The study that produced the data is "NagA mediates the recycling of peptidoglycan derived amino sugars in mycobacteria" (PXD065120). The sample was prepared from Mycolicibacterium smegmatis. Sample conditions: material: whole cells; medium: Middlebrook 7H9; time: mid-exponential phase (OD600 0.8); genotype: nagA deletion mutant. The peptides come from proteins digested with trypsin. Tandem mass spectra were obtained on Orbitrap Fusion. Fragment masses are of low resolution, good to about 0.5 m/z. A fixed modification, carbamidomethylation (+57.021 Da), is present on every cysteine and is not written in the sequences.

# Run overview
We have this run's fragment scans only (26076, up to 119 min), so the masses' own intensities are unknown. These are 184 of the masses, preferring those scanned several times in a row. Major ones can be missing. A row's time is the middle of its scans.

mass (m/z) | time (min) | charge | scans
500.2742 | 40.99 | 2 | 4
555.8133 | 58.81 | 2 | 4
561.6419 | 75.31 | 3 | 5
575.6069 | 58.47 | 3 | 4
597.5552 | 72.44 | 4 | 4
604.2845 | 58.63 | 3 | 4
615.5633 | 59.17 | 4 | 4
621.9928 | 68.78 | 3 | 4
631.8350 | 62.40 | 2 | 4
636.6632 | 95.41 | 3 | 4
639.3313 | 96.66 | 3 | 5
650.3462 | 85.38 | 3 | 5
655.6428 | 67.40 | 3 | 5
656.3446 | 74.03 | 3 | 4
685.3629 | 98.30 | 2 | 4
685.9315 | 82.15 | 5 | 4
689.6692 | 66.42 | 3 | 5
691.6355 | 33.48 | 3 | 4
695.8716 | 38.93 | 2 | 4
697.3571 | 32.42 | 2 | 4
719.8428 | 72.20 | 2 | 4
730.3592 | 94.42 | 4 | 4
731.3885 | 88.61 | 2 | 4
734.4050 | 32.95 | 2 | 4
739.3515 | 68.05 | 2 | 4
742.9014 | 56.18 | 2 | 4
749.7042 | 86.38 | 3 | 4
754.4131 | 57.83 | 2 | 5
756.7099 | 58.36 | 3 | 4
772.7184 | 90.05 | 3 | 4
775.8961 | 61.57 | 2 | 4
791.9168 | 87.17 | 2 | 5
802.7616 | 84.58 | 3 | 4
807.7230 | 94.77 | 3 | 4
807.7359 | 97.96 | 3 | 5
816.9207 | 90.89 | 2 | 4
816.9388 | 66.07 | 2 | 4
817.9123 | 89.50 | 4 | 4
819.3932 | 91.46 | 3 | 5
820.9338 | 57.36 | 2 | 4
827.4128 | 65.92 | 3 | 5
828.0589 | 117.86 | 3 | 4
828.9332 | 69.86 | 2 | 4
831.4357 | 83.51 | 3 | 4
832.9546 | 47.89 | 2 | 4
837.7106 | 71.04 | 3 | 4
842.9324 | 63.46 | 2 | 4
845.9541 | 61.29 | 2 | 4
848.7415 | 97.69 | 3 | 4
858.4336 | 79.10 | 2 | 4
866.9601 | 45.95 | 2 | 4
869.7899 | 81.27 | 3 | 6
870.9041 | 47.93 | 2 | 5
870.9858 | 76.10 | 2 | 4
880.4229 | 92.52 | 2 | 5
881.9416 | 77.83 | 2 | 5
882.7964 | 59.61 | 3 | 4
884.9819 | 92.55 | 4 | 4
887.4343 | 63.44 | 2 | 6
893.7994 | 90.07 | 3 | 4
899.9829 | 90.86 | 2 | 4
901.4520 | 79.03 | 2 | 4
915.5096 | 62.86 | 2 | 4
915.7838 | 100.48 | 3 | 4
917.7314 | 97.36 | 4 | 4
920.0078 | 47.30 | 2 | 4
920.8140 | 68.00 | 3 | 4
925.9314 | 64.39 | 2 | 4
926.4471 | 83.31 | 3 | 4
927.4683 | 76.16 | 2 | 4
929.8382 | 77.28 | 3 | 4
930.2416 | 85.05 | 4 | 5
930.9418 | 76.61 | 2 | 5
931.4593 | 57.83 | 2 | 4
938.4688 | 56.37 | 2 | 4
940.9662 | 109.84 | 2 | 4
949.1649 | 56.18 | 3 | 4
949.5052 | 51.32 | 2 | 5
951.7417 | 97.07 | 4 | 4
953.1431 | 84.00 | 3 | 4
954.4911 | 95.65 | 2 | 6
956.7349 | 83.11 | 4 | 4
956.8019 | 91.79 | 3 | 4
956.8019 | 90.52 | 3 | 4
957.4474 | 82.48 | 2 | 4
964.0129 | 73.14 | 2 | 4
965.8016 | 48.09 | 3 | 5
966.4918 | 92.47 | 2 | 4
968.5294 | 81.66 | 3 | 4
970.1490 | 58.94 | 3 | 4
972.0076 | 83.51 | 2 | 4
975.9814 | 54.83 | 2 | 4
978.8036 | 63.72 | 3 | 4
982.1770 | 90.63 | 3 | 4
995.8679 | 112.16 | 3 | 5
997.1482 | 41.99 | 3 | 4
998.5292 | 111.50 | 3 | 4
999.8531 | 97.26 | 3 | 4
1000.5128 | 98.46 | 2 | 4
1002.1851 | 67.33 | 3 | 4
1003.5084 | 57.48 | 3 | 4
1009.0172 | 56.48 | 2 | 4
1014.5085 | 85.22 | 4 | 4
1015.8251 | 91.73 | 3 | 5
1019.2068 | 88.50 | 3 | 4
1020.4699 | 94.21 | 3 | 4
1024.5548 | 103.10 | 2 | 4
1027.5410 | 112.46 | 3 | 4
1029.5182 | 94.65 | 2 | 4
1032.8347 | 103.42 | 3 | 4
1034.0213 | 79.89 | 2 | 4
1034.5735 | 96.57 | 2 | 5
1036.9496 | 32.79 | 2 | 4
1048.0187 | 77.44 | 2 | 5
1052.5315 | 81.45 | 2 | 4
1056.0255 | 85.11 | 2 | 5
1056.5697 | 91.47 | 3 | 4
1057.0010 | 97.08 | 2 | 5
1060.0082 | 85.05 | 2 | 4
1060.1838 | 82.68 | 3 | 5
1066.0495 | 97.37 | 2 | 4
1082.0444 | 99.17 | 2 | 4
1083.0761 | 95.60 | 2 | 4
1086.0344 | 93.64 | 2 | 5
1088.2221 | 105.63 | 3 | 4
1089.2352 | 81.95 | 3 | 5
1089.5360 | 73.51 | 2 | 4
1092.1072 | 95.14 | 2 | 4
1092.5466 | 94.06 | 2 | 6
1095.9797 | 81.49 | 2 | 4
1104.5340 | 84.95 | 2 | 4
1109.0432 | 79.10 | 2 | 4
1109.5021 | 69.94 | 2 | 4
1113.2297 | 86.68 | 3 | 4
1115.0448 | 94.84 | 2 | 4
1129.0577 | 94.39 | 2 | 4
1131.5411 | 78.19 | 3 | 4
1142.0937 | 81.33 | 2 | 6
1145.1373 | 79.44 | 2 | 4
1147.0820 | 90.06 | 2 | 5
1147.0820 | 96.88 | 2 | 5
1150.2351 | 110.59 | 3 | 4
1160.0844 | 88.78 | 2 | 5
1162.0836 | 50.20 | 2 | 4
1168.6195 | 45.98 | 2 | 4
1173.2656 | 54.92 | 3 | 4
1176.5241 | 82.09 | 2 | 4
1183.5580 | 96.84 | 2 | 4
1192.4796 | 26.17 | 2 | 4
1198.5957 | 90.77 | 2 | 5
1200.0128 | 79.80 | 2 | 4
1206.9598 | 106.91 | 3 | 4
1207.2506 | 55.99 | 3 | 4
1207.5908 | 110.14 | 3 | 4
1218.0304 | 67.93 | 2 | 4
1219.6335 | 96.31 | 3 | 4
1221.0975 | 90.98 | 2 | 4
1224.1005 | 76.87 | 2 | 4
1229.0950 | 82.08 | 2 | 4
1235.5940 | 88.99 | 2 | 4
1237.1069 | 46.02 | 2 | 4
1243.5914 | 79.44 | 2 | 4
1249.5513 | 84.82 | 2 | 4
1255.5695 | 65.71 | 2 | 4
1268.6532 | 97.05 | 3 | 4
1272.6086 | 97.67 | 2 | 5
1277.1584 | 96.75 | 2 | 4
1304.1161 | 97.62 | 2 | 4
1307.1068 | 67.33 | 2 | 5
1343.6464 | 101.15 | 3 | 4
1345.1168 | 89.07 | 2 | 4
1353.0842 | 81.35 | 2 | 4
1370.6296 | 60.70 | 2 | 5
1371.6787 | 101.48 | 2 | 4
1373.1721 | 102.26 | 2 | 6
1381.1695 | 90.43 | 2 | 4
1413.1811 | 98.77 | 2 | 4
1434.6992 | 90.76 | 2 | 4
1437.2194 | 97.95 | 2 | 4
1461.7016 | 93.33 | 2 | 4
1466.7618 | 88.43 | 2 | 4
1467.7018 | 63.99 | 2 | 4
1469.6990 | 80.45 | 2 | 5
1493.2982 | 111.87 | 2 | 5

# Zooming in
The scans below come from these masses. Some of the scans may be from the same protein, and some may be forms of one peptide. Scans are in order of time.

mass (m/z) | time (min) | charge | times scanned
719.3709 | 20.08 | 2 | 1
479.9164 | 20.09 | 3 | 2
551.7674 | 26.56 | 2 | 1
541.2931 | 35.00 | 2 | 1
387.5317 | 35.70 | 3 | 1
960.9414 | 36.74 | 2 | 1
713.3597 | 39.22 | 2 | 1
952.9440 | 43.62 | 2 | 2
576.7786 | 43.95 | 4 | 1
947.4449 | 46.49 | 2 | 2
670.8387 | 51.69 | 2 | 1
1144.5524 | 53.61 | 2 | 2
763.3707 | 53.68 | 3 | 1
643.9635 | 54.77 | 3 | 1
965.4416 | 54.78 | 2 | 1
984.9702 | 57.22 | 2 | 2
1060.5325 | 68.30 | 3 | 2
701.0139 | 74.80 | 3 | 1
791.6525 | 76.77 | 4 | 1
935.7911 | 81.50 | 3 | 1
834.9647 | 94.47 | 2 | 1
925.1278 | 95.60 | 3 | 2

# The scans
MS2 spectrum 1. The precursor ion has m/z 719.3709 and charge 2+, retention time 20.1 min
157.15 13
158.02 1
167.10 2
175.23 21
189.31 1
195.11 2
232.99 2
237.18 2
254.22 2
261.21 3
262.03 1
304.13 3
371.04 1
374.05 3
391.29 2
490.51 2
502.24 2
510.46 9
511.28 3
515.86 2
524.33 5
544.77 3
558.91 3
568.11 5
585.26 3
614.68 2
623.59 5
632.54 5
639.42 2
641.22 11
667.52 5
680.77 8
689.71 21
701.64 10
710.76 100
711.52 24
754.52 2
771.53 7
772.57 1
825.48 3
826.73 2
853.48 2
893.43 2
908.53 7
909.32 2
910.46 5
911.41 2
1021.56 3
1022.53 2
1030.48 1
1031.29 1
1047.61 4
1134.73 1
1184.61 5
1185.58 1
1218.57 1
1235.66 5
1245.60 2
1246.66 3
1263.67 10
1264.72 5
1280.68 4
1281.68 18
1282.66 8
What it could be: {"RPYLHSVGHSER": "firm, 99%"}
Protein: Valine--tRNA ligase (valS, I7G5N8)
Peak assignments:
157.15,y1-H2O+
175.23,y1+
237.18,b2-NH3+
254.22,b2+
304.13,y2+
391.29,y3+
524.33,b9++
585.26,y5+
641.22,y11++
667.52,b5+
710.76,p-H2O++
754.52,b6+
771.53,y7+
772.57,y7+ 13C
825.48,a7+
853.48,b7+
893.43,b8-NH3+
908.53,y8+
910.46,b8+
911.41,b8+ 13C
1021.56,y9+
1022.53,y9+ 13C
1047.61,b9+
1184.61,y10+
1185.58,y10+ 13C
1235.66,a11+
1246.66,b11-NH3+
1263.67,b11+
1281.68,y11+
1282.66,y11+ 13C

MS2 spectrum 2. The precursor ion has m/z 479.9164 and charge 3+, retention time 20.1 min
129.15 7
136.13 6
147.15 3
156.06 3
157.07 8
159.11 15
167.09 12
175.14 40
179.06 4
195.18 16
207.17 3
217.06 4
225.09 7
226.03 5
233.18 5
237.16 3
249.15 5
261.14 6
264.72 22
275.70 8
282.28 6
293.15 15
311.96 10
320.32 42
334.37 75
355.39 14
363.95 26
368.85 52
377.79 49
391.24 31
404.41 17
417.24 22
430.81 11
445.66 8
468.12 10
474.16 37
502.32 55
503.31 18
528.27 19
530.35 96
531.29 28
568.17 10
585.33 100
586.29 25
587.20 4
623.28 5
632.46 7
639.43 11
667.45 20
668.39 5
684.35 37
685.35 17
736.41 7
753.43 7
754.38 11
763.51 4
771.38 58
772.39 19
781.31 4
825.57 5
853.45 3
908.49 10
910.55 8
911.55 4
Same neutral mass as scan 1, in a different charge state and at about the same time. Recurring here: scan 1's b6+, b7+, b8+, y1+, y3+, y5+, y7+ and y8+.
What it could be: {"RPYLHSVGHSER": "firm, 99%"}
Protein: Valine--tRNA ligase (valS, I7G5N8)
Peak assignments:
129.15,a1+
136.13,imm(Y)
175.14,y1+
237.16,b2-NH3+
264.72,y4++
293.15,y5++
334.37,b5++
368.85,b6-H2O++
377.79,b6++
391.24,y3+
417.24,b3+
474.16,p-H2O+++
502.32,a4+ or y9-H2O++
528.27,y4+
530.35,b4+
531.29,b4+ 13C
568.17,b10++ or y5-NH3+
585.33,y5+
586.29,y5+ 13C
623.28,b11-H2O++
639.43,a5+
667.45,b5+
668.39,b5+ 13C
684.35,y6+
685.35,y6+ 13C
736.41,b6-H2O+
753.43,y7-H2O+
754.38,b6+
771.38,y7+
772.39,y7+ 13C
853.45,b7+
908.49,y8+
910.55,b8+
911.55,b8+ 13C

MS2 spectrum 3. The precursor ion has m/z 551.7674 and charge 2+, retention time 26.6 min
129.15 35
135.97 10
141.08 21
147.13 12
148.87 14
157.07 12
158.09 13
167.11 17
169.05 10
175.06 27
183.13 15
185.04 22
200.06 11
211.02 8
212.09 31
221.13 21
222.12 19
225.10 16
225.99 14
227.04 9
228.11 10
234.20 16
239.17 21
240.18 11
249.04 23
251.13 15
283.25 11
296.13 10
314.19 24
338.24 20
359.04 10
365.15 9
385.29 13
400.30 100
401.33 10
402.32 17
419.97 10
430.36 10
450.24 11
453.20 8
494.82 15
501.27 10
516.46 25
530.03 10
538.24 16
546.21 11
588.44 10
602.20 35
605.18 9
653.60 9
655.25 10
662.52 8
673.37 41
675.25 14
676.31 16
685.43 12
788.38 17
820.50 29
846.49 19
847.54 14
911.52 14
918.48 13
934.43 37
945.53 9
What it could be: {"APNFASDPQR": "firm, 99%"}
Protein: Uncharacterized protein (MSMEG_5927, A0R4R4)
Peak assignments:
141.08,a2+
157.07,y1-H2O+
158.09,y1-NH3+
169.05,b2+
175.06,y1+
283.25,b3+
400.30,y3+
401.33,y3+ 13C
430.36,b4+
501.27,b5+
516.46,y9++
588.44,b6+
602.20,y5+
673.37,y6+
820.50,y7+
934.43,y8+

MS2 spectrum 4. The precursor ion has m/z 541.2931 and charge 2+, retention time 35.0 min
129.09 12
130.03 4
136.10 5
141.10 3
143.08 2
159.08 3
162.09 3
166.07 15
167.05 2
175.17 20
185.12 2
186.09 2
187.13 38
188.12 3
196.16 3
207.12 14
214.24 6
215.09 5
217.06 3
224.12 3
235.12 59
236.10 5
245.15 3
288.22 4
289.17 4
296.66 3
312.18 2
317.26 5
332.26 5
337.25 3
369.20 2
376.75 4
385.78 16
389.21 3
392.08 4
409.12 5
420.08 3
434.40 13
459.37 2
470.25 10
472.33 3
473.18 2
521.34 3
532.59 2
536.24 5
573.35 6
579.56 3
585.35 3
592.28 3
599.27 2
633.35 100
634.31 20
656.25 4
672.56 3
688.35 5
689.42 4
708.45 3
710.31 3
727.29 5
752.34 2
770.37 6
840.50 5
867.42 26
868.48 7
What it could be: {"TLPHPFVDR": "firm, 99%"}
Protein: Valine--tRNA ligase (valS, I7G5N8)
Peak assignments:
175.17,y1+
187.13,a2+
312.18,b3+
385.78,y6++
389.21,y3+
434.40,y7++
536.24,y4+
633.35,y5+
634.31,y5+ 13C
752.34,y6-H2O+
770.37,y6+
867.42,y7+
868.48,y7+ 13C

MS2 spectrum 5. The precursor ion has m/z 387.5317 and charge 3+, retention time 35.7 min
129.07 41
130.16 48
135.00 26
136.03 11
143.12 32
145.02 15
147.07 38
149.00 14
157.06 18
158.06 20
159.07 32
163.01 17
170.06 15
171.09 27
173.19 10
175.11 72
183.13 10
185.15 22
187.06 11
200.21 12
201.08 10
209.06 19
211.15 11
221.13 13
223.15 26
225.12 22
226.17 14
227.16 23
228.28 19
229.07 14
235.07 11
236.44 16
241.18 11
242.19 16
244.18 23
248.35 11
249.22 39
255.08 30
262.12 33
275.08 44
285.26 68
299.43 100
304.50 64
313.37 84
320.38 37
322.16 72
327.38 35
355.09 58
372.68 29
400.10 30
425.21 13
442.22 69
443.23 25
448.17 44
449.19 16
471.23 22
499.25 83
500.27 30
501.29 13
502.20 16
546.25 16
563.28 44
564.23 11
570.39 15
What it could be: {"RLGDGVDWSR": "firm, 99%"}
Protein: Valine--tRNA ligase (valS, I7G5N8)
Peak assignments:
129.07,a1+
157.06,y1-H2O+
158.06,y1-NH3+
159.07,imm(W)
175.11,y1+
242.19,a2+
244.18,y2-H2O+
262.12,y2+
425.21,b4-NH3+
442.22,b4+
443.23,b4+ 13C
448.17,y3+
449.19,y3+ 13C
499.25,b5+
500.27,b5+ 13C
546.25,y4-NH3+
563.28,y4+
564.23,y4+ 13C

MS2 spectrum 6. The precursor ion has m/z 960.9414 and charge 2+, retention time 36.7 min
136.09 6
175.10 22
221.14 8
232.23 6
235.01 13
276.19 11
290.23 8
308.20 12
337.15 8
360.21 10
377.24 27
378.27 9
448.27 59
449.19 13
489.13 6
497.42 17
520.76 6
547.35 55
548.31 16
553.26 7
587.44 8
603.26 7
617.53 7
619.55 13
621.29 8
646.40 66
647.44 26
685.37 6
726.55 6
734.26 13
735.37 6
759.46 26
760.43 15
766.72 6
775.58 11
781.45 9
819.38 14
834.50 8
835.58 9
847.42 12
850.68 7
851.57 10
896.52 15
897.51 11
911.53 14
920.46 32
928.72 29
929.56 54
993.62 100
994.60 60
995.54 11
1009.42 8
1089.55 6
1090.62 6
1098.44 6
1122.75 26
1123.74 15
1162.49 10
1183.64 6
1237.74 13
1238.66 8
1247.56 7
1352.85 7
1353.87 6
What it could be: {"YGSM[Oxidation]NDDEPHIVVATTR": "firm, 99%"}
Protein: Valine--tRNA ligase (valS, I7G5N8)
Peak assignments:
175.10,y1+
221.14,b2+
276.19,y2+
290.23,b3-H2O+
308.20,b3+
360.21,y3-NH3+
377.24,y3+
378.27,y3+ 13C
448.27,y4+
449.19,y4+ 13C
497.42,y9++
547.35,y5+
548.31,y5+ 13C
619.55,y11++
646.40,y6+
647.44,y6+ 13C
759.46,y7+
760.43,y7+ 13C
896.52,y8+
897.51,y8+ 13C
993.62,y9+
994.60,y9+ 13C
1122.75,y10+
1123.74,y10+ 13C
1162.49,b10+
1237.74,y11+
1238.66,y11+ 13C
1247.56,a11+
1352.85,y12+
1353.87,y12+ 13C

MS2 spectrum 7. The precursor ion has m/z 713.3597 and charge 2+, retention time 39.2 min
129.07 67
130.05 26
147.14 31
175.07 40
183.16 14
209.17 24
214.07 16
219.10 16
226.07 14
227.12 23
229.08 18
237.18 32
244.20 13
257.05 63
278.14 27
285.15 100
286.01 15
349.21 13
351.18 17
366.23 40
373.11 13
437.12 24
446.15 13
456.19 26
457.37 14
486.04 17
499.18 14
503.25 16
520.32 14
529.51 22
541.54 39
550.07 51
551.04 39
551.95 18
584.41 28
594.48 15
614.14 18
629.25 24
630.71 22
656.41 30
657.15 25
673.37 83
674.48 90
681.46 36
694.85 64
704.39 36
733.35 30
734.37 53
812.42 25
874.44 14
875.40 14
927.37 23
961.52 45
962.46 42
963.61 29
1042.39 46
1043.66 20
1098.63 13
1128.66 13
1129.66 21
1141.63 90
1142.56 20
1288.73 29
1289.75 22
What it could be: {"HFVDDVEPVAAAR": "firm, 99%"}
Protein: Uricase (MSMEI_1258, I7G578)
Peak assignments:
175.07,y1+
229.08,y2-NH3+
257.05,a2+
285.15,b2+
366.23,b3-H2O+
499.18,b4+
584.41,y6+
614.14,b5+
704.39,p-H2O++
812.42,y8+
1042.39,y10+
1141.63,y11+
1142.56,y11+ 13C
1288.73,y12+
1289.75,y12+ 13C

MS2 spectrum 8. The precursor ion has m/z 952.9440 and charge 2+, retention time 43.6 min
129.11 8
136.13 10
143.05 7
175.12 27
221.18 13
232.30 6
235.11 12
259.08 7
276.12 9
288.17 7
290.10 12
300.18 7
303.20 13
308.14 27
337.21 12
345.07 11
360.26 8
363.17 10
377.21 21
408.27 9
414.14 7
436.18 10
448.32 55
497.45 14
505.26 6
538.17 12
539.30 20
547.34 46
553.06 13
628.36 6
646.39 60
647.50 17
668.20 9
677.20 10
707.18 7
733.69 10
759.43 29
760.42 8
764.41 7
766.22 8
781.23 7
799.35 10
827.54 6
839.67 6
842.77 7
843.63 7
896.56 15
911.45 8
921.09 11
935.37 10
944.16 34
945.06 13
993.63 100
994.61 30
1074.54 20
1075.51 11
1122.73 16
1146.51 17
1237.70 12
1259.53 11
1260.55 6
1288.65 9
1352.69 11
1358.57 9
Against scan 6, the neutral mass is about 15.99 Da lighter. The peaks in common include scan 6's y6+, y7+, y8+, y9+, y9++, y10+, y11+ and y12+. Moved by the same mass: scan 6's b10+ to 1146.51.
What it could be: {"YGSMNDDEPHIVVATTR": "firm, 99%"}
Protein: Valine--tRNA ligase (valS, I7G5N8)
Peak assignments:
175.12,y1+
221.18,b2+
259.08,y2-NH3+
276.12,y2+
290.10,b3-H2O+
308.14,b3+
360.26,y3-NH3+
377.21,y3+
448.32,y4+
497.45,y9++
547.34,y5+
553.06,y10-H2O++ or b5+
628.36,y6-H2O+
646.39,y6+
647.50,y6+ 13C
668.20,b6+
759.43,y7+
760.42,y7+ 13C
766.22,b7-NH3+
799.35,y14++
896.56,y8+
944.16,p-H2O++
993.63,y9+
994.61,y9+ 13C
1122.73,y10+
1146.51,b10+
1237.70,y11+
1259.53,b11+
1260.55,b11+ 13C
1352.69,y12+
1358.57,b12+

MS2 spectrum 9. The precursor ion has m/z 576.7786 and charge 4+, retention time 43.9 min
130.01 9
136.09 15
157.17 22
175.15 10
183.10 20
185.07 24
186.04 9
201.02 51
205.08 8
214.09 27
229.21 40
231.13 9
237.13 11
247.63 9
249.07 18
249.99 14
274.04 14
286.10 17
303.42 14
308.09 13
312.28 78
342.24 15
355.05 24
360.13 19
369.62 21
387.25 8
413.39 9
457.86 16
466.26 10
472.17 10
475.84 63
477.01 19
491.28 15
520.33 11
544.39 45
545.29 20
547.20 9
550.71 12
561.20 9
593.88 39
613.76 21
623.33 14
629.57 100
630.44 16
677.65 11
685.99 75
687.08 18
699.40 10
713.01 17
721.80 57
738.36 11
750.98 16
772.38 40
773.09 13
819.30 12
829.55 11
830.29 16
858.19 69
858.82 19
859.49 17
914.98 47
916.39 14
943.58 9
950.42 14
What it could be: {"VETM[Oxidation]LGDTAIAVHPDDERYR": "firm, 99%"}
Protein: Valine--tRNA ligase (valS, I7G5N8)
Peak assignments:
136.09,imm(Y)
175.15,y1+
201.02,a2+
229.21,b2+
312.28,y4++ or b3-H2O+
457.86,y11+++
475.84,y7++
544.39,y8++
593.88,y9++
623.33,y4+
629.57,y10++
685.99,y11++
721.80,y12++
738.36,y5+
772.38,y13++
829.55,y14++
858.19,y15++
916.39,b9-H2O+
950.42,y7+

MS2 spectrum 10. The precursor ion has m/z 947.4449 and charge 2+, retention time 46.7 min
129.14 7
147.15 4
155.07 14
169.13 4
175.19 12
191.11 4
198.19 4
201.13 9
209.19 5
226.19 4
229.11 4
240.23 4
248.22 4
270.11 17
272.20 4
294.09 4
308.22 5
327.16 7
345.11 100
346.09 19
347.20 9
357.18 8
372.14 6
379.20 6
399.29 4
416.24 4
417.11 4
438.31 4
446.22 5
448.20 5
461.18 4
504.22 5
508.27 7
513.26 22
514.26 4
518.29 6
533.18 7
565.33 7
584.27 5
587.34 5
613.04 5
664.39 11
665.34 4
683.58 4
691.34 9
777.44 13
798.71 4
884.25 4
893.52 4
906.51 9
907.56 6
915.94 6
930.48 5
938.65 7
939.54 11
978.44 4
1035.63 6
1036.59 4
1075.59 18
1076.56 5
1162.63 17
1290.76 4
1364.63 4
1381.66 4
What it could be: {"HAVAEGVLEESSTAPAPGDG": "firm, 99%"}
Protein: Uncharacterized protein (MSMEG_5927, A0R4R4)
Peak assignments:
209.19,b2+
248.22,y3+
308.22,b3+
327.16,y4-H2O+
345.11,y4+
379.20,b4+
416.24,y5+
508.27,b5+
513.26,y6+
514.26,y6+ 13C
565.33,b6+
584.27,y7+
664.39,b7+
665.34,b7+ 13C
691.34,b14++
777.44,b8+
906.51,b9+
907.56,b9+ 13C
938.65,p-H2O++
1035.63,b10+
1036.59,b10+ 13C
1381.66,b14+

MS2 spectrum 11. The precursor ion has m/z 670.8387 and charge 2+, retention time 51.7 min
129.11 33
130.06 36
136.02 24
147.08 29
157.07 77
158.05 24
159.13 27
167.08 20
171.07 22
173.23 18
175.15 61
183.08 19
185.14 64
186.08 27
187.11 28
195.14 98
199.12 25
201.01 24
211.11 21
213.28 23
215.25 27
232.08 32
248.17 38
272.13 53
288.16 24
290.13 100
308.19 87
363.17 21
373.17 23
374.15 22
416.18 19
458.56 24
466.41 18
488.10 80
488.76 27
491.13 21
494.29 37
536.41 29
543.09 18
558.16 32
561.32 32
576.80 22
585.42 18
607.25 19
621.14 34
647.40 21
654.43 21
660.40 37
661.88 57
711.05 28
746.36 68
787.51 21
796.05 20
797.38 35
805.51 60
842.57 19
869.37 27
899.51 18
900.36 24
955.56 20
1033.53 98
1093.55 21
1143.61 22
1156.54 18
What it could be: {"HGLPMPTIMDTK": "firm, 99%"}
Protein: Valine--tRNA ligase (valS, I7G5N8)
Peak assignments:
129.11,y1-H2O+
147.08,y1+
167.08,a2+
195.14,b2+
248.17,y2+
290.13,b3-H2O+
308.19,b3+
363.17,y3+
494.29,y4+
536.41,b5+
607.25,y5+
661.88,p-H2O++
805.51,y7+
1033.53,y9+
1093.55,b10+

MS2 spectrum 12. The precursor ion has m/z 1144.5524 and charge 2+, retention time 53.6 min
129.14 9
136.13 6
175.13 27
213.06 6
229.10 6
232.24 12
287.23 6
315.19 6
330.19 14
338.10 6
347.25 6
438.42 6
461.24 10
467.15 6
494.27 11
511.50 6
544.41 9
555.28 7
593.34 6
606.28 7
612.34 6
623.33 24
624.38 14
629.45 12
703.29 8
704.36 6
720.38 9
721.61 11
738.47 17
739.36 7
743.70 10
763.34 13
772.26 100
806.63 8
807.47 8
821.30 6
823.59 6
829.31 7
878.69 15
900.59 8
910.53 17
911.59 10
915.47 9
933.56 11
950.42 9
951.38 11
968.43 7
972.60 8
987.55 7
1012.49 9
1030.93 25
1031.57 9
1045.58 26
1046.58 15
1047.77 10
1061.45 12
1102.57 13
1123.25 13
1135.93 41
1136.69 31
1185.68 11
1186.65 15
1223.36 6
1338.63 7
Against scan 9, the neutral mass is about 16.00 Da lighter. The peaks in common include scan 9's b2+, y1+, y4+, y5+, y7+, y10++, y12++ and y13++.
What it could be: {"VETMLGDTAIAVHPDDERYR": "firm, 99%"}
Protein: Valine--tRNA ligase (valS, I7G5N8)
Peak assignments:
136.13,imm(Y)
175.13,y1+
229.10,b2+
330.19,b3+
338.10,y2+
461.24,b4+
494.27,y3+
606.28,y4-NH3+
623.33,y4+
629.45,y10++
720.38,y5-H2O+
721.61,y12++
738.47,y5+
739.36,y5+ 13C
772.26,y13++
829.31,b8-H2O+
950.42,y7+
1031.57,b10+
1102.57,b11+
1135.93,p-H2O++
1186.65,y9+
1338.63,b13+

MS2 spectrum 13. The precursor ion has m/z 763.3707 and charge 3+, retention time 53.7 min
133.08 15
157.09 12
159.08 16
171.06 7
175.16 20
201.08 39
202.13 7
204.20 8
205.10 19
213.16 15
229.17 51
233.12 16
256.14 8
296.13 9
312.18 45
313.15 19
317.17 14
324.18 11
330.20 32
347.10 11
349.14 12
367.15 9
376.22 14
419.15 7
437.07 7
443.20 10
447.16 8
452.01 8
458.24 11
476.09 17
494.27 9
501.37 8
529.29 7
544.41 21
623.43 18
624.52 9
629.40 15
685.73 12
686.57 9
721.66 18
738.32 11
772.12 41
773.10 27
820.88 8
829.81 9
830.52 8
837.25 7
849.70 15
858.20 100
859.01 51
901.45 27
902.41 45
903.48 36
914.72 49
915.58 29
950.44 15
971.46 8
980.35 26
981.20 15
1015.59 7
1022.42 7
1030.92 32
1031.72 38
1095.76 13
The same neutral mass as scan 12, in a different charge state and at about the same time. Recurring here: scan 12's y1+, y3+, y4+, y5+, y7+, y10++, y12++ and y13++.
What it could be: {"VETMLGDTAIAVHPDDERYR": "firm, 99%"}
Protein: Valine--tRNA ligase (valS, I7G5N8)
Peak assignments:
175.16,y1+
201.08,a2+
229.17,b2+
312.18,b3-H2O+ or y4++
330.20,b3+
443.20,b4-H2O+
494.27,y3+
544.41,y8++
623.43,y4+
624.52,y4+ 13C
629.40,y10++
721.66,y12++
738.32,y5+
772.12,y13++
829.81,y14++
858.20,y15++
914.72,y16++
950.44,y7+
980.35,y17++
1030.92,y18++

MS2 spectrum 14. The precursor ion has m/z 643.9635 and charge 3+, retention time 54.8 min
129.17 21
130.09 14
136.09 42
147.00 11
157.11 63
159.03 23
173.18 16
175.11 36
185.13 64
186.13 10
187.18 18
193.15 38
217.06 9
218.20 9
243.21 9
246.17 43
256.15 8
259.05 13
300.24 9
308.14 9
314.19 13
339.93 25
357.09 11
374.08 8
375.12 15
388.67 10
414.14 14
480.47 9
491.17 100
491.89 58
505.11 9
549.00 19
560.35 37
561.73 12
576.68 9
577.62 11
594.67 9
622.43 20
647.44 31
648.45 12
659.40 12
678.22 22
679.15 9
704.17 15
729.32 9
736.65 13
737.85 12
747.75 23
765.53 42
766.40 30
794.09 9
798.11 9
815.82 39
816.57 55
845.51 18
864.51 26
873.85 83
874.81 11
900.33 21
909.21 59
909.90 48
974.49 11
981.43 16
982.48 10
What it could be: {"IADTGTQFDGMDRFEAR": "firm, 99%"}
Protein: Valine--tRNA ligase (valS, I7G5N8)
Peak assignments:
157.11,a2+ or y1-H2O+
175.11,y1+
185.13,b2+
246.17,y2+
300.24,b3+
339.93,y5++
357.09,y3-H2O+
375.12,y3+
491.17,y8++
549.00,y9++
560.35,b11-H2O++
622.43,y10++
678.22,y5+
679.15,y5+ 13C
765.53,y13++
815.82,y14++
873.85,y15++
909.21,y16++
981.43,y8+
982.48,y8+ 13C

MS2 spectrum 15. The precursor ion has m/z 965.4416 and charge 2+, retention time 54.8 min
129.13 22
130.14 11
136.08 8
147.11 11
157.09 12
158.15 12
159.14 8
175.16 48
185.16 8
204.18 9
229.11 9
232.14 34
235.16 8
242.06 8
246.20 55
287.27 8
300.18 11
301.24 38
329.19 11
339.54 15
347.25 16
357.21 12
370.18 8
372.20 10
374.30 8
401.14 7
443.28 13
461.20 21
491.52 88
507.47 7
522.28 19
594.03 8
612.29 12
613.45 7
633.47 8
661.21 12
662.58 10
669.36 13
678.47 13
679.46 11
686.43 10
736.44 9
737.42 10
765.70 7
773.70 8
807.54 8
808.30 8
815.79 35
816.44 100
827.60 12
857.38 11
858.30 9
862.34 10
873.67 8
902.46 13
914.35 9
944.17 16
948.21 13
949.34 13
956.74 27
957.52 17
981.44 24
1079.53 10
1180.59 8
The same neutral mass as scan 14, in a different charge state and at about the same time. Shared peaks include that scan's y1+, y2+, y5+, y8+, y8++, y13++, y14++ and y15++.
What it could be: {"IADTGTQFDGMDRFEAR": "firm, 99%"}
Protein: Valine--tRNA ligase (valS, I7G5N8)
Peak assignments:
157.09,y1-H2O+ or a2+
175.16,y1+
185.16,b2+
229.11,y2-NH3+
246.20,y2+
300.18,b3+
357.21,y3-H2O+
401.14,b4+
491.52,y8++
522.28,y4+
669.36,b7-H2O+
678.47,y5+
686.43,y11++
765.70,y13++
815.79,y14++
873.67,y15++
956.74,p-H2O++
981.44,y8+

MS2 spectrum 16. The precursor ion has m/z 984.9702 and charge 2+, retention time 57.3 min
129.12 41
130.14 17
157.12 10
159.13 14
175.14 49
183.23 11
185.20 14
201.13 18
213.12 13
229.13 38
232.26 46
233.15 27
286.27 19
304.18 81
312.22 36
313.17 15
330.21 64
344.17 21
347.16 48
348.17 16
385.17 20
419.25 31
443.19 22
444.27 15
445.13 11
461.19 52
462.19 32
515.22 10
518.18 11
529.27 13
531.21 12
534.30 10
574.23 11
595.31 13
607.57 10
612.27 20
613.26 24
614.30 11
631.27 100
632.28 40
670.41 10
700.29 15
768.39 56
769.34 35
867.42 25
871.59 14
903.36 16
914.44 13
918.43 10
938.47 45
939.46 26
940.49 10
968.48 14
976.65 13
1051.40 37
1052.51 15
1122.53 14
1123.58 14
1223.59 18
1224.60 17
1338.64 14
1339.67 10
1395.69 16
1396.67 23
Against scan 12, this peptide measures about 319.16 Da lighter. Recurring here: that scan's b2+, b3+, b4+ and y1+. Moved by the same mass, divided by the ion's charge: scan 12's y4+ to 304.18 (y2+ here), y5+ to 419.25 (y3+ here), y7+ to 631.27 (y5+ here), y9+ to 867.42 (y7+ here), y13++ to 612.27 (y11++ here).
What it could be: {"VETMLGDTAIAVHPDDER": "firm, 99%"}
Protein: Valine--tRNA ligase (valS, I7G5N8)
Peak assignments:
157.12,y1-H2O+
175.14,y1+
201.13,a2+
229.13,b2+
286.27,y2-H2O+
304.18,y2+
312.22,b3-H2O+
330.21,b3+
419.25,y3+
443.19,b4-H2O+
461.19,b4+
534.30,y4+
574.23,b5+
612.27,y11++
613.26,y5-H2O+ or b6-H2O+
631.27,y5+
632.28,y5+ 13C
768.39,y6+
769.34,y6+ 13C
867.42,y7+
918.43,b9+
938.47,y8+
939.46,y8+ 13C
1051.40,y9+
1052.51,y9+ 13C
1122.53,y10+
1223.59,y11+
1224.60,y11+ 13C
1338.64,y12+ or b13+
1395.69,y13+

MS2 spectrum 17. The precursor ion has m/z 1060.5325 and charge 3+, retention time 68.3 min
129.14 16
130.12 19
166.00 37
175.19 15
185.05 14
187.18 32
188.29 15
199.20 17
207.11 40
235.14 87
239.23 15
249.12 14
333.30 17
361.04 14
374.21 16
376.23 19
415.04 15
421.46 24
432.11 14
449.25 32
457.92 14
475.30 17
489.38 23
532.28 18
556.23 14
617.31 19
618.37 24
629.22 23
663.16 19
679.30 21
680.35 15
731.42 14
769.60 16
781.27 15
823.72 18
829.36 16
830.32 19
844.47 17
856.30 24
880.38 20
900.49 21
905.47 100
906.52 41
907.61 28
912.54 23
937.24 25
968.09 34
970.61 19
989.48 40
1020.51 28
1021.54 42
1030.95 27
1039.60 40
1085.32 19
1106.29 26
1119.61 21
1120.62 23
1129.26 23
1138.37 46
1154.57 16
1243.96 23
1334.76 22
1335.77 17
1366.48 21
What it could be: {"TLPHPFVDRDM[Oxidation]VIVADTHVDPEFGTGAVK": "good, 90%"}
Protein: Valine--tRNA ligase (valS, I7G5N8)
Peak assignments:
129.14,y1-H2O+
130.12,y1-NH3+
187.18,a2+
374.21,y4+
449.25,b4+
475.30,y5+
532.28,y6+
679.30,y7+
769.60,b13++
905.47,y9+
906.52,y9+ 13C
989.48,y27+++
1020.51,y10+
1030.95,b18++
1119.61,y11+
1129.26,b20-H2O++
1138.37,b20++
1366.48,y25++

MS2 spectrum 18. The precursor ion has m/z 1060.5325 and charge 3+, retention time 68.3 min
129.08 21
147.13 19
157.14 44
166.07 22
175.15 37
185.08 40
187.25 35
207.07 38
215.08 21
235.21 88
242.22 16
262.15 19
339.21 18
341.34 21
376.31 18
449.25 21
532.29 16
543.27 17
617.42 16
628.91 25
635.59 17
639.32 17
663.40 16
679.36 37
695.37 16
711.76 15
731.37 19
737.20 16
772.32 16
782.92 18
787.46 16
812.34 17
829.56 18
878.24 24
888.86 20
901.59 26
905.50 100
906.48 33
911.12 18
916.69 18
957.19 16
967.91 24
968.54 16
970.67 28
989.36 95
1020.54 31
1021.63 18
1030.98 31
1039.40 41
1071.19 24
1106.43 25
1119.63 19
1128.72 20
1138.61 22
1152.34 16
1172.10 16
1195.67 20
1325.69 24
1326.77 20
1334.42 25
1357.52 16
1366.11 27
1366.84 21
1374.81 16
Same precursor as scan 17 and at about the same time. Recurring here: that scan's b18++, y6+, y7+, y9+, y10+, y11+, y25++ and y27+++.
What it could be: {"TLPHPFVDRDM[Oxidation]VIVADTHVDPEFGTGAVK": "firm, 99%"}
Protein: Valine--tRNA ligase (valS, I7G5N8)
Peak assignments:
129.08,y1-H2O+
147.13,y1+
187.25,a2+
215.08,b2+
449.25,b4+
532.29,y6+
628.91,y12++
663.40,b11++
679.36,y7+
737.20,y14++
772.32,y15++
905.50,y9+
906.48,y9+ 13C
957.19,y26+++
989.36,y27+++
1020.54,y10+
1021.63,y10+ 13C
1030.98,b18++
1119.63,y11+
1325.69,b11+
1326.77,b11+ 13C
1357.52,y13+ or y25-H2O++
1366.11,y25++

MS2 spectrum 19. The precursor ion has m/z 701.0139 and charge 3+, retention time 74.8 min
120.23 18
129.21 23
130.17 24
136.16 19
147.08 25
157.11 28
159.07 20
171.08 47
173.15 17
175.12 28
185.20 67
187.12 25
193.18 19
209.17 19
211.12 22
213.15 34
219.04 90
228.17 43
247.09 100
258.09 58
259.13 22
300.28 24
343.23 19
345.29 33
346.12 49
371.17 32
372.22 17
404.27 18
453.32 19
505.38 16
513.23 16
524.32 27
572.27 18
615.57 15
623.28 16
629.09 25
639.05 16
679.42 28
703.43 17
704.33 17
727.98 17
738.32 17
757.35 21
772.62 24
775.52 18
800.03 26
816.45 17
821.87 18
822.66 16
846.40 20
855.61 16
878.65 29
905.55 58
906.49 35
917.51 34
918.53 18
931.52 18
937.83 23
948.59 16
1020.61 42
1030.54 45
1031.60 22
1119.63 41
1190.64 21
Relative to scan 17, the neutral mass is about 1078.56 Da lighter. Shared peaks include scan 17's y9+, y10+ and y11+.
What it could be: {"DMVIVADTHVDPEFGTGAVK": "firm, 99%"}
Protein: Valine--tRNA ligase (valS, I7G5N8)
Peak assignments:
120.23,imm(F)
129.21,y1-H2O+
130.17,y1-NH3+
147.08,y1+
219.04,a2+
228.17,y2-H2O+
247.09,b2+
300.28,y3-NH3+
346.12,b3+
453.32,y9++ or y13+++
629.09,y12++
679.42,y7+ or y13++
772.62,y15++
821.87,y16++
855.61,b16-H2O++
878.65,y17++
905.55,y9+
906.49,y9+ 13C
1020.61,y10+
1119.63,y11+

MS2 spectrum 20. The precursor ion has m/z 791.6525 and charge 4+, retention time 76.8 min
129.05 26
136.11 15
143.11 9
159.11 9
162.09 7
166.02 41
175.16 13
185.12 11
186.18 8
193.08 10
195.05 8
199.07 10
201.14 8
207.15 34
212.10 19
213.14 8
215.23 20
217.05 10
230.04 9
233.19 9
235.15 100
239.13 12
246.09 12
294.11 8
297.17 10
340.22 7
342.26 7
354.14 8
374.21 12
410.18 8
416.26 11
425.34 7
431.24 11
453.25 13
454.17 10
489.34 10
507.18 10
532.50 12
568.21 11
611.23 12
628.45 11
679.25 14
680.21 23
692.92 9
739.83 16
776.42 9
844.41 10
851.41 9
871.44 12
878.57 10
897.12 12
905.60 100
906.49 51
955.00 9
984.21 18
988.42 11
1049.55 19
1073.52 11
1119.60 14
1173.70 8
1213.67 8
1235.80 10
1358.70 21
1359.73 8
Compared with scan 17, the neutral mass is about 15.99 Da lighter. The peaks in common include that scan's y4+, y9+ and y11+.
What it could be: {"TLPHPFVDRDMVIVADTHVDPEFGTGAVK": "good, 90%"}
Protein: Valine--tRNA ligase (valS, I7G5N8)
Peak assignments:
129.05,y1-H2O+
159.11,y3++
215.23,b2+
246.09,y2+
340.22,y7++
374.21,y4+
431.24,b4-H2O+
453.25,y9++
532.50,y6+ or b9++
679.25,y7+ or y13++
878.57,y17++
905.60,y9+
906.49,y9+ 13C
1119.60,y11+

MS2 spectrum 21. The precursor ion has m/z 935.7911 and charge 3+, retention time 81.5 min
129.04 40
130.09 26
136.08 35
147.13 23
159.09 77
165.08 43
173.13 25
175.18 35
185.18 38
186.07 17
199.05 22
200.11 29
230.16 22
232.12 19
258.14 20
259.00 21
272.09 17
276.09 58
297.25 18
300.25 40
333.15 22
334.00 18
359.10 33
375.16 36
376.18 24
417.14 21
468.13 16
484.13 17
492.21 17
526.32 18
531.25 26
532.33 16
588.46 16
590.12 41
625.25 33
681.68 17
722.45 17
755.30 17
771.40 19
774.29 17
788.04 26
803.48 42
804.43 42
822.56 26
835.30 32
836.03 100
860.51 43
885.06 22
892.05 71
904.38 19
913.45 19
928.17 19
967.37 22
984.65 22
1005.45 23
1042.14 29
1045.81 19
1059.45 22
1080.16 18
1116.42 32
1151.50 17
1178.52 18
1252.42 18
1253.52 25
What it could be: {"M[Oxidation]QGYEVLWLPGM[Oxidation]DHAGIATQTVVEK": "firm, 99%"}
Protein: Valine--tRNA ligase (valS, I7G5N8)
Peak assignments:
129.04,y1-H2O+
136.08,imm(Y)
147.13,y1+
159.09,imm(W)
258.14,y2-H2O+ or b2-H2O+
259.00,b2-NH3+ or y2-NH3+
276.09,y2+ or b2+
333.15,b3+
375.16,y3+
468.13,a4+
625.25,b5+
804.43,y7+
835.30,y16++
892.05,y17++
1005.45,b8-H2O+
1116.42,b20++ or y11+
1253.52,y12+

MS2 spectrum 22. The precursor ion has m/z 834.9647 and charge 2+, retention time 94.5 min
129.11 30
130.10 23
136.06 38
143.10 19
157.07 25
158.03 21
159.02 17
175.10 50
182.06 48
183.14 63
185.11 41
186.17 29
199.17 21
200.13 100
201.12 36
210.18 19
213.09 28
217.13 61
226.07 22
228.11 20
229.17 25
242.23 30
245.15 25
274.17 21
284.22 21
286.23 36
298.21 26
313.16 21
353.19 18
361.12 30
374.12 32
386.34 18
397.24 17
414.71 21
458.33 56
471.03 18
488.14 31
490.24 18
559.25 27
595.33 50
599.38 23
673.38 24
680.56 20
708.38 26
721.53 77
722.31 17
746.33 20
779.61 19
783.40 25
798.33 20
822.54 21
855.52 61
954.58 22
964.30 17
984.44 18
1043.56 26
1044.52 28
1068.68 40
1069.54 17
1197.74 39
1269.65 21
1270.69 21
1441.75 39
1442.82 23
What it could be: {"QVPFENVFLHGLIR": "firm, 99%"}
Protein: Valine--tRNA ligase (valS, I7G5N8)
Peak assignments:
157.07,y1-H2O+
175.10,y1+
200.13,a2+
210.18,b2-H2O+
228.11,b2+
458.33,y4+
595.33,y5+
599.38,y10++
708.38,y6+
721.53,y12++
855.52,y7+
954.58,y8+
1068.68,y9+
1069.54,y9+ 13C
1197.74,y10+
1441.75,y12+
1442.82,y12+ 13C

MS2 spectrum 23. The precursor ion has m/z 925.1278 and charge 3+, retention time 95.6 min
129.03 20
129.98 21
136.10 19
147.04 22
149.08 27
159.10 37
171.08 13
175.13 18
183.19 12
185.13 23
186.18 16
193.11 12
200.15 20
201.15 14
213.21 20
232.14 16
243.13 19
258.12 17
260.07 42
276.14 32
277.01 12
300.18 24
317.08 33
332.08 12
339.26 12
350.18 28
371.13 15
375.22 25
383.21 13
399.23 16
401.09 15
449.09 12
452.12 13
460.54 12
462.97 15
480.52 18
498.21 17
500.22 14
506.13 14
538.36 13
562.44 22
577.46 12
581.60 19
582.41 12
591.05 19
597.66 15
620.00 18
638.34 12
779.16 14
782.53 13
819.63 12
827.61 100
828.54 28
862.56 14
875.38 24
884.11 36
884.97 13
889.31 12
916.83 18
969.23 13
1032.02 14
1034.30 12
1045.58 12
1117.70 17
What it could be: {"MQGYEVLWLPGMDHAGIATQTVVEK": "good, 90%"}
Protein: Valine--tRNA ligase (valS, I7G5N8)
Peak assignments:
129.03,y1-H2O+
136.10,imm(Y)
147.04,y1+
159.10,imm(W)
232.14,a2+
258.12,y2-H2O+
260.07,b2+
276.14,y2+
317.08,b3+
375.22,y3+
452.12,a4+
779.16,y15++
827.61,y16++
875.38,y8+
884.11,y17++
1045.58,y10+

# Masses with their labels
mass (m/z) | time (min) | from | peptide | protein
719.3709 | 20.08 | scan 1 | RPYLHSVGHSER | valS
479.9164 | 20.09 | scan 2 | RPYLHSVGHSER | valS
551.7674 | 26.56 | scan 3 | APNFASDPQR | Uncharacterized protein (A0R4R4)
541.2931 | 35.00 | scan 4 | TLPHPFVDR | valS
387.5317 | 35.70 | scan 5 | RLGDGVDWSR | valS
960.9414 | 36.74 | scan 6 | YGSM[Oxidation]NDDEPHIVVATTR | valS
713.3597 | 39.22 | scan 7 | HFVDDVEPVAAAR | Uricase (I7G578)
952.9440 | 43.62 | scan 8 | YGSMNDDEPHIVVATTR | valS
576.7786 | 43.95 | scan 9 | VETM[Oxidation]LGDTAIAVHPDDERYR | valS
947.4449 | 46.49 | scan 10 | HAVAEGVLEESSTAPAPGDG | Uncharacterized protein (A0R4R4)
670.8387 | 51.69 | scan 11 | HGLPMPTIMDTK | valS
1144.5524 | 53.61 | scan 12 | VETMLGDTAIAVHPDDERYR | valS
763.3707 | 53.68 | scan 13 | VETMLGDTAIAVHPDDERYR | valS
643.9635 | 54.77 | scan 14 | IADTGTQFDGMDRFEAR | valS
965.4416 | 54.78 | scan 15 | IADTGTQFDGMDRFEAR | valS
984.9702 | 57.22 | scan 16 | VETMLGDTAIAVHPDDER | valS
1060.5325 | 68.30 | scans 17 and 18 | TLPHPFVDRDM[Oxidation]VIVADTHVDPEFGTGAVK | valS
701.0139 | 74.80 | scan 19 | DMVIVADTHVDPEFGTGAVK | valS
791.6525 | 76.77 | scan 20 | TLPHPFVDRDMVIVADTHVDPEFGTGAVK | valS
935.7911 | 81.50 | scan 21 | M[Oxidation]QGYEVLWLPGM[Oxidation]DHAGIATQTVVEK | valS
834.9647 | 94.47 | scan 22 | QVPFENVFLHGLIR | valS
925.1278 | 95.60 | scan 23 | MQGYEVLWLPGMDHAGIATQTVVEK | valS

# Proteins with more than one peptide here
- Scans 1, 2, 4, 5, 6, 8, 9, 11, 12, 13, 14, 15, 16, 17, 18, 19, 20, 21, 22 and 23: 12 peptides of Valine--tRNA ligase (valS, I7G5N8). These scans cover residues 79-103, 141-150, 212-248, 254-282, 298-309, 312-328, 346-357 and 521-534 of its 872 residues.
- Scans 3 and 10: 2 peptides of Uncharacterized protein (MSMEG_5927, A0R4R4). These scans cover residues 48-57 and 139-158 of its 158 residues.